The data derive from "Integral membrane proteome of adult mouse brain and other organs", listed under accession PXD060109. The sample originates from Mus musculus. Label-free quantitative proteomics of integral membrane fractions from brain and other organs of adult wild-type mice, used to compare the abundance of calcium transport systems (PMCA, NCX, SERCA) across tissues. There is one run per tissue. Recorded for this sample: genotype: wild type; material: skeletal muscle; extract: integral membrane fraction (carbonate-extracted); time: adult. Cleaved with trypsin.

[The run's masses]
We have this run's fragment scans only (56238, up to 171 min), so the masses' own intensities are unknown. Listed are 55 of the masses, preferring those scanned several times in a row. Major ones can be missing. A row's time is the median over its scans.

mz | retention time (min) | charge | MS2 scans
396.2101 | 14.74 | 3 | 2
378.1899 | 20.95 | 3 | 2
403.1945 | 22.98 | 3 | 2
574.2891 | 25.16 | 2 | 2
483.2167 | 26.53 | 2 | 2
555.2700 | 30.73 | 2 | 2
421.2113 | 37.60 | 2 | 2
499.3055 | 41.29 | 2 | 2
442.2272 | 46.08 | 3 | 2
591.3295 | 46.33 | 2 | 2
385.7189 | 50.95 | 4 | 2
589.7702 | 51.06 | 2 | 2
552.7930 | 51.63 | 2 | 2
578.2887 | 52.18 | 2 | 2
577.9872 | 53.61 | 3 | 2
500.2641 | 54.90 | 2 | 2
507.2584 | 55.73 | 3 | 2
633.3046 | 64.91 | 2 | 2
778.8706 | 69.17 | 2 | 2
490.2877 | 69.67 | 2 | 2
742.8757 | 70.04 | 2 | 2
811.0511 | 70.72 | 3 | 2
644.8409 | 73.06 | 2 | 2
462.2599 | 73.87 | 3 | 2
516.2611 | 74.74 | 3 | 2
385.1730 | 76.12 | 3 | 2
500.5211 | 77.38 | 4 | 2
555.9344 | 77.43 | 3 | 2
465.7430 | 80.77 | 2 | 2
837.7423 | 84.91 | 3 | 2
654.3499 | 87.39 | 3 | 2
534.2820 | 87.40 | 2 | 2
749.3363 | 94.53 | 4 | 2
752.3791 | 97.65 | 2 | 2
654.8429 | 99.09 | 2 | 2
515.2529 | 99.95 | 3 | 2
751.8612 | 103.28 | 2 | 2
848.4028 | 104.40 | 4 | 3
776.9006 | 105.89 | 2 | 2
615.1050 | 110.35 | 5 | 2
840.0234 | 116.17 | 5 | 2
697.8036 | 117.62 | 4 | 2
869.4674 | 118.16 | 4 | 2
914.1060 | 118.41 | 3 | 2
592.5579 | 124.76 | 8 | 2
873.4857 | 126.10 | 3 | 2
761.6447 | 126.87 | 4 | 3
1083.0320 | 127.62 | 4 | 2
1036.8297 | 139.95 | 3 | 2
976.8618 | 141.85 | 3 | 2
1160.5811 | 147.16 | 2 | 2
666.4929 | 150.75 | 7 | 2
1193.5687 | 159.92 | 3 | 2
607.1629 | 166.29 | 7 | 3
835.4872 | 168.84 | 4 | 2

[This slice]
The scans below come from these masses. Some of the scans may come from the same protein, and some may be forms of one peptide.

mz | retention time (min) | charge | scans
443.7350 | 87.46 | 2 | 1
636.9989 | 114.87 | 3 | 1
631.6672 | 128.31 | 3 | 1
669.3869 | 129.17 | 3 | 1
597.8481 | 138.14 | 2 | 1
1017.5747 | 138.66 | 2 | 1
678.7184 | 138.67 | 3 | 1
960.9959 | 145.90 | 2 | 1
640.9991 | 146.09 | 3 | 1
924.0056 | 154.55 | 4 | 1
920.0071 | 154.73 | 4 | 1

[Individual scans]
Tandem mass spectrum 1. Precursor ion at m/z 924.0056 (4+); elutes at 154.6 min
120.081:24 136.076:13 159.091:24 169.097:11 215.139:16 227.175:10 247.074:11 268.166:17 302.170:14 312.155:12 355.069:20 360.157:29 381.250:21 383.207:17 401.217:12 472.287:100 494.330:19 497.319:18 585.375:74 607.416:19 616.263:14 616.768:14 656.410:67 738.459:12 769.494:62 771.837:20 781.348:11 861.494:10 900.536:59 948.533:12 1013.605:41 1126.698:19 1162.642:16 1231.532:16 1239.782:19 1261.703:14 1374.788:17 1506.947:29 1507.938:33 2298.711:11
Peptide: LTHTSTM[+15.9949]DAQEVETIWTILPAVILIMIALPSLR - 90%
Protein: Cytochrome c oxidase subunit 2 (Mtco2, P00405)
Annotated peaks: imm W (159.09); int. PA (169.10); b2 (215.14); int. IL (227.18); int. PAV (268.17); b6-H2O++ (312.16); int. LPAV (381.25); int. TIW-H2O (383.21); int. TIW (401.22); y4 (472.29); y5 (585.38); int. PAVILI (607.42); b11++ (616.26); b11++ isotope (616.77); y6 (656.41); y7 (769.49); b14-H2O++ (771.84); y8 (900.54); y9 (1013.61); y10 (1126.70); b11 (1231.53); y11 (1239.78); y14 (1506.95); y14 isotope (1507.94)

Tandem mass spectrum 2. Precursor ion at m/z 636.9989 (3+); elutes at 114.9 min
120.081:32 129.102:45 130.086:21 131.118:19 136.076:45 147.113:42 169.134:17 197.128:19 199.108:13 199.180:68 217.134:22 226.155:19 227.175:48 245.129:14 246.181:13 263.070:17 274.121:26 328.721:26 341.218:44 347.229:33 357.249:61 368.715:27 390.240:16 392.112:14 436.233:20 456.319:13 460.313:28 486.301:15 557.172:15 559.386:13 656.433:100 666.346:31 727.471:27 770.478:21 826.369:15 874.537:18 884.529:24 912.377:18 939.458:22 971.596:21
Peptide: ILYMM[+15.9949]DEINNPVLTVK - 60% or ILYM[+15.9949]MDEINNPVLTVK - 35%
Too few site-determining ions to place the modification firmly.
Protein: Cytochrome c oxidase subunit 2 (Mtco2, P00405)
Annotated peaks (first sequence): y1-H2O (129.10); y1-NH3 (130.09); imm Y (136.08); y1 (147.11); int. PV-CO (169.13); int. PV (197.13); a2 (199.18); b2 (227.18); y2 (246.18); int. M[+15.9949]D (263.07); y6++ (328.72); y3 (347.23); b3 (390.24); int. M[+15.9949]DE (392.11); y4 (460.31); int. YMM[+15.9949]D (557.17); y5 (559.39); y6 (656.43); y7 (770.48); b7 (912.38)
Further peaks fit a co-eluting peptide: IC[+57.0215]PKPDDLPFATVVPLK [z=3] - b2 (274.12); y3 (357.25); y4 (456.32); y7 (727.47); y8 (874.54); b8 (939.46); y9 (971.60)

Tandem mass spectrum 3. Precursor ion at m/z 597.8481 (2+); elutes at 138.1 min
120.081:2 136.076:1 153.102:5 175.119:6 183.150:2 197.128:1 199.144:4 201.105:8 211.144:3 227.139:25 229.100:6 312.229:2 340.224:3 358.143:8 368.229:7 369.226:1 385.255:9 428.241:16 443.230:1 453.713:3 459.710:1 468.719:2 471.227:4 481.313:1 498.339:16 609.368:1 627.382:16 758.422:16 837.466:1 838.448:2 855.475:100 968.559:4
Peptide: [+27.9949]-VVLPMELPIR - 90%
Protein: Cytochrome c oxidase subunit 2 (Mtco2, P00405)
Annotated peaks: y1 (175.12); int. LP-CO (183.15); a2 (199.14); int. PM-CO (201.11); int. LP (211.14); b2 (227.14); int. PM (229.10); a3 (312.23); b3 (340.22); int. PME (358.14); y3-NH3 (368.23); y3 (385.26); y7++ (428.24); int. LPME (471.23); y4-NH3 (481.31); y4 (498.34); y5-H2O (609.37); y5 (627.38); y6 (758.42); y7-H2O (837.47); y7-NH3 (838.45); y7 (855.48); y8 (968.56)

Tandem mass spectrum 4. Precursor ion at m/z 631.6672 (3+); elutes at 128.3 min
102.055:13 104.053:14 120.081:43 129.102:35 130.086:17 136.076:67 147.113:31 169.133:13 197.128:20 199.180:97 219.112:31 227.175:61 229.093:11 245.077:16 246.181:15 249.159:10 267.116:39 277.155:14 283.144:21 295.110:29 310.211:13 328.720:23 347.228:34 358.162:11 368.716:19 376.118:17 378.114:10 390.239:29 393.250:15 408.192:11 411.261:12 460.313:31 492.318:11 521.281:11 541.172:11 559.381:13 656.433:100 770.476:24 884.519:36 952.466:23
Peptide: ILYMMDEINNPVLTVK - 99%
Protein: Cytochrome c oxidase subunit 2 (Mtco2, P00405)
Annotated peaks: imm E (102.06); imm M (104.05); y1-H2O (129.10); y1-NH3 (130.09); imm Y (136.08); y1 (147.11); int. PV-CO (169.13); int. PV (197.13); a2 (199.18); b2 (227.18); int. NN (229.09); int. DE (245.08); y2 (246.18); int. LY-CO (249.16); int. YM-CO (267.12); int. LY (277.16); int. YM (295.11); int. PVL (310.21); y6++ (328.72); y3 (347.23); int. DEI (358.16); int. MDE (376.12); int. MMD (378.11); b3 (390.24); int. LYM (408.19); int. PVLT (411.26); y4 (460.31); b4 (521.28); y5 (559.38); y6 (656.43); y7 (770.48); y8 (884.52)

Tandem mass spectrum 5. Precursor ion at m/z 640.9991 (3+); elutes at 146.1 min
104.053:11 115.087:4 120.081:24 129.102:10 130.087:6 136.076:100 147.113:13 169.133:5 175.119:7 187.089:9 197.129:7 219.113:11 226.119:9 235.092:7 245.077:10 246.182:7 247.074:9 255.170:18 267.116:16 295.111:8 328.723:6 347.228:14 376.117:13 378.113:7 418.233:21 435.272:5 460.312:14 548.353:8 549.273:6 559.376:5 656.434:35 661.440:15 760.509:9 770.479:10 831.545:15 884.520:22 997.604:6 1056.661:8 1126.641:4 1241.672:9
Relative to scan 4, this peptide measures about 28.00 Da heavier. Recurring here: that scan's y2, y3, y4, y5, y6, y6++, y7 and y8. Moved by the same mass: scan 4's b2 to 255.17, b3 to 418.23, b4 to 549.27.
Peptide: [+27.9949]-ILYMMDEINNPVLTVK - 85% or other - 15%
Protein: Cytochrome c oxidase subunit 2 (Mtco2, P00405)
Annotated peaks: imm M (104.05); y1-H2O (129.10); y1-NH3 (130.09); imm Y (136.08); y1 (147.11); int. PV-CO (169.13); int. PV (197.13); int. DE (245.08); y2 (246.18); int. MD (247.07); b2 (255.17); int. YM-CO (267.12); int. YM (295.11); y6++ (328.72); y3 (347.23); int. MDE (376.12); int. MMD (378.11); b3 (418.23); y4 (460.31); b4 (549.27); y5 (559.38); y6 (656.43); y7 (770.48); y8 (884.52); y9 (997.60); y10 (1126.64); y11 (1241.67)

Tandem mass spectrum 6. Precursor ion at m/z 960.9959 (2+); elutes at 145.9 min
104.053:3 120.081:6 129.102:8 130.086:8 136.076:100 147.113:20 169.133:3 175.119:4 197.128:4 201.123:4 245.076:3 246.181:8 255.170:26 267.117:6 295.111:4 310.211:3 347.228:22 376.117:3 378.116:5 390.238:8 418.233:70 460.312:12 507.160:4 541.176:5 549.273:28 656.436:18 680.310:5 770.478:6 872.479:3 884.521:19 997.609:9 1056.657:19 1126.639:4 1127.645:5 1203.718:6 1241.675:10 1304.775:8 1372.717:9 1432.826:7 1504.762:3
The same neutral mass as scan 5, in a different charge state and at about the same time. Shared peaks include scan 5's y3, y4, y6, y7, y8, y9, y10 and y11.
Peptide: [+27.9949]-ILYMMDEINNPVLTVK - 90%
Protein: Cytochrome c oxidase subunit 2 (Mtco2, P00405)
Annotated peaks: imm M (104.05); y1-H2O (129.10); y1-NH3 (130.09); imm Y (136.08); y1 (147.11); int. PV-CO (169.13); int. PV (197.13); int. TV (201.12); int. DE (245.08); y2 (246.18); b2 (255.17); int. YM-CO (267.12); int. YM (295.11); int. PVL (310.21); y3 (347.23); int. MDE (376.12); int. MMD (378.12); a3 (390.24); b3 (418.23); y4 (460.31); int. MMDE (507.16); int. YMMD (541.18); b4 (549.27); y6 (656.44); b5 (680.31); y7 (770.48); y8 (884.52); y9 (997.61); y10 (1126.64); y10 isotope (1127.65); y11 (1241.68); y12 (1372.72)

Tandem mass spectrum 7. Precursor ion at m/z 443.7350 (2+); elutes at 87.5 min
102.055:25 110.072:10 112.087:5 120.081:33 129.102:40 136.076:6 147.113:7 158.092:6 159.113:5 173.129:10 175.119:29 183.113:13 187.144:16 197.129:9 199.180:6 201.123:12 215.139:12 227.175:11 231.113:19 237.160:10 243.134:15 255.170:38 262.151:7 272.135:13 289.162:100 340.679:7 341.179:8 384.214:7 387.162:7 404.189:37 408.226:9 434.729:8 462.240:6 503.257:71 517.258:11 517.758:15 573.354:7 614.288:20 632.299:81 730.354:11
Peptide: [+27.9949]-LLEVDNR - 85% or other - 15%
Protein: Cytochrome c oxidase subunit 2 (Mtco2, P00405)
Annotated peaks: imm E (102.06); imm R-NH3 (112.09); y1-NH3 (158.09); y1 (175.12); int. LE-CO (215.14); a2 (227.18); b2-H2O (237.16); int. LE (243.13); b2 (255.17); y2-NH3 (272.14); y2 (289.16); b3 (384.21); y3-NH3 (387.16); y3 (404.19); p-H2O++ (434.73); y4 (503.26); y5-H2O (614.29); y5 (632.30)

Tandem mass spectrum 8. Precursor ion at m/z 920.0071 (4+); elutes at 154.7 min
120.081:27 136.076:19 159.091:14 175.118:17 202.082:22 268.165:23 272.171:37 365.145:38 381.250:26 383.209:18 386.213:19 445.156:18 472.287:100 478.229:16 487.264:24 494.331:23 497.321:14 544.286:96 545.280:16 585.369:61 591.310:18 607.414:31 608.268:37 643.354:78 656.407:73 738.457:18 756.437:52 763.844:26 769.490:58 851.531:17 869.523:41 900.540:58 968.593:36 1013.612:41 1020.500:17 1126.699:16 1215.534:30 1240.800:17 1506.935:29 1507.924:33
Relative to scan 1, the neutral mass is about 15.99 Da lighter. Shared peaks include scan 1's y4, y5, y6, y7, y8, y9, y10 and y14. Shifted by that mass, divided by the ion's charge: that scan's b11 to 1215.53, b11++ to 608.27.
Peptide: LTHTSTMDAQEVETIWTILPAVILIMIALPSLR - 90%
Protein: Cytochrome c oxidase subunit 2 (Mtco2, P00405)
Annotated peaks: imm W (159.09); y1 (175.12); int. PAV (268.17); int. LPAV (381.25); y4 (472.29); int. PAVIL (494.33); y5 (585.37); int. PAVILI (607.41); b11++ (608.27); y6 (656.41); b14-H2O++ (763.84); y7 (769.49); y8 (900.54); y9 (1013.61); y10 (1126.70); b11 (1215.53); y14 (1506.94)
Further peaks fit a co-eluting peptide: SNYLLNTTIAGVEEADVVLLVGTNPR [z=3] - b2 (202.08); y2 (272.17); b3 (365.15); y3 (386.21); b4 (478.23); y4 (487.26); y5 (544.29); b5 (591.31); y6 (643.35); y7 (756.44); y8 (869.52); y9 (968.59)

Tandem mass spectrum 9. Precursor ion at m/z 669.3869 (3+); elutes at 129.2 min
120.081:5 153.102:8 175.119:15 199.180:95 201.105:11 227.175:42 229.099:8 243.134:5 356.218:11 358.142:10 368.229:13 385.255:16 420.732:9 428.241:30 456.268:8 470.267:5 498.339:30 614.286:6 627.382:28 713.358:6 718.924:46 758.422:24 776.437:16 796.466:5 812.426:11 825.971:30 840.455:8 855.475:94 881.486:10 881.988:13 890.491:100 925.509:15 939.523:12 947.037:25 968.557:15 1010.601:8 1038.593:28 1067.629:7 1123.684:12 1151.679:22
Compared with scan 3, this peptide measures about 811.46 Da heavier. Recurring here: that scan's y1, y3, y4, y5, y6, y7, y7++ and y8. Shifted by that mass: scan 3's b2 to 1038.59 (b9 here), b3 to 1151.68 (b10 here).
Peptide: LLEVDNRVVLPMELPIR - 99%
Protein: Cytochrome c oxidase subunit 2 (Mtco2, P00405)
Annotated peaks: y1 (175.12); a2 (199.18); int. PM-CO (201.11); b2 (227.18); int. PM (229.10); int. LE (243.13); b3 (356.22); int. PME (358.14); y3-NH3 (368.23); y3 (385.26); b7++ (420.73); y7++ (428.24); b8++ (470.27); y4 (498.34); y5 (627.38); y12++ (718.92); y6 (758.42); y13++ (776.44); y14++ (825.97); b7 (840.46); y7 (855.48); y15-H2O++ (881.49); y15-H2O++ isotope (881.99); y15++ (890.49); b8 (939.52); y16++ (947.04); y8 (968.56); a9 (1010.60); b9 (1038.59); y9 (1067.63); a10 (1123.68); b10 (1151.68)

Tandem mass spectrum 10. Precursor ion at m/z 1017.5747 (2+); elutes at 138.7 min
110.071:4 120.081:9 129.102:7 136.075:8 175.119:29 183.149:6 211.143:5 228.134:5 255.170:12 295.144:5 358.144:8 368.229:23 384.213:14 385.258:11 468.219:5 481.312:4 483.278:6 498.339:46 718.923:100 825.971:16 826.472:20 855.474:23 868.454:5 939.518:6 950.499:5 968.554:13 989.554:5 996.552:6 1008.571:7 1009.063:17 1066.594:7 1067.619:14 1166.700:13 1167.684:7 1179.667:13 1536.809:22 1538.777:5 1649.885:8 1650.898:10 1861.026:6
Relative to scan 9, the neutral mass is about 28.00 Da heavier. Shared peaks include scan 9's y1, y3, y4, y7, y8, y9, y12++ and y14++. Shifted by that mass: that scan's b2 to 255.17, b3 to 384.21, b7 to 868.45, b9 to 1066.59, b10 to 1179.67.
Peptide: [+27.9949]-LLEVDNRVVLPMELPIR - 90%
Protein: Cytochrome c oxidase subunit 2 (Mtco2, P00405)
Annotated peaks: y1 (175.12); int. LP-CO (183.15); int. LP (211.14); b2 (255.17); int. PME (358.14); y3-NH3 (368.23); b3 (384.21); y3 (385.26); y4-NH3 (481.31); b4 (483.28); y4 (498.34); y12++ (718.92); y14++ (825.97); y14++ isotope (826.47); y7 (855.47); b7 (868.45); b8-NH3 (950.50); y8 (968.55); p-H2O++ (1008.57); p-NH3++ (1009.06); b9 (1066.59); y9 (1067.62); y10 (1166.70); b10 (1179.67); b13 (1536.81); b14 (1649.89); b14 isotope (1650.90)

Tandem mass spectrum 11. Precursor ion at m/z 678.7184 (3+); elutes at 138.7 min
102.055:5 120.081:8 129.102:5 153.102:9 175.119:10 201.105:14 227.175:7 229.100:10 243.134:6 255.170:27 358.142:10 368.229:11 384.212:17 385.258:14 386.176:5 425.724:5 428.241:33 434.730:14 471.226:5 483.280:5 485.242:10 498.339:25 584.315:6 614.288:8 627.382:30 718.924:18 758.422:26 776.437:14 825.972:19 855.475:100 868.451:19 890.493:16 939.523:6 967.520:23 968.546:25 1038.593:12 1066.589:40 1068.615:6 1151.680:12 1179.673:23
The same neutral mass as scan 10, in a different charge state and at about the same time. The peaks in common include scan 10's b9, b10, y1, y3, y4, y7, y12++ and y14++.
Peptide: [+27.9949]-LLEVDNRVVLPMELPIR - 85% or other - 15%
Protein: Cytochrome c oxidase subunit 2 (Mtco2, P00405)
Annotated peaks: imm E (102.06); y1 (175.12); int. PM-CO (201.11); a2 (227.18); int. PM (229.10); int. LE (243.13); b2 (255.17); int. PME (358.14); y3-NH3 (368.23); b3 (384.21); y3 (385.26); int. DNR (386.18); b7-H2O++ (425.72); y7++ (428.24); b7++ (434.73); int. LPME (471.23); b4 (483.28); int. VDNR (485.24); y4 (498.34); y5 (627.38); y12++ (718.92); y6 (758.42); y13++ (776.44); y14++ (825.97); y7 (855.48); b7 (868.45); y15++ (890.49); a8 (939.52); b8 (967.52); a9 (1038.59); b9 (1066.59); a10 (1151.68); b10 (1179.67)

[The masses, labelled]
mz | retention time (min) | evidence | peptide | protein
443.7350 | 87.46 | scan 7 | [+27.9949]-LLEVDNR | Mtco2
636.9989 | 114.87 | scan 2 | ILYMM[+15.9949]DEINNPVLTVK (site uncertain) | Mtco2
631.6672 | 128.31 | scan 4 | ILYMMDEINNPVLTVK | Mtco2
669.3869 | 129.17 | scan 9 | LLEVDNRVVLPMELPIR | Mtco2
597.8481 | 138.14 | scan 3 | [+27.9949]-VVLPMELPIR | Mtco2
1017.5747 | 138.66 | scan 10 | [+27.9949]-LLEVDNRVVLPMELPIR | Mtco2
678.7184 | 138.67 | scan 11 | [+27.9949]-LLEVDNRVVLPMELPIR | Mtco2
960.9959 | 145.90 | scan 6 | [+27.9949]-ILYMMDEINNPVLTVK | Mtco2
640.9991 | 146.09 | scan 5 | [+27.9949]-ILYMMDEINNPVLTVK | Mtco2
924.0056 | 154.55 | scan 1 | LTHTSTM[+15.9949]DAQEVETIWTILPAVILIMIALPSLR | Mtco2
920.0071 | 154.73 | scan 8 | LTHTSTMDAQEVETIWTILPAVILIMIALPSLR | Mtco2

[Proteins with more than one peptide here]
- Scans 1, 2, 3, 4, 5, 6, 7, 8, 9, 10 and 11: 5 peptides of Cytochrome c oxidase subunit 2 (Mtco2, P00405). These scans cover residues 50-98 and 135-151 of its 227 residues.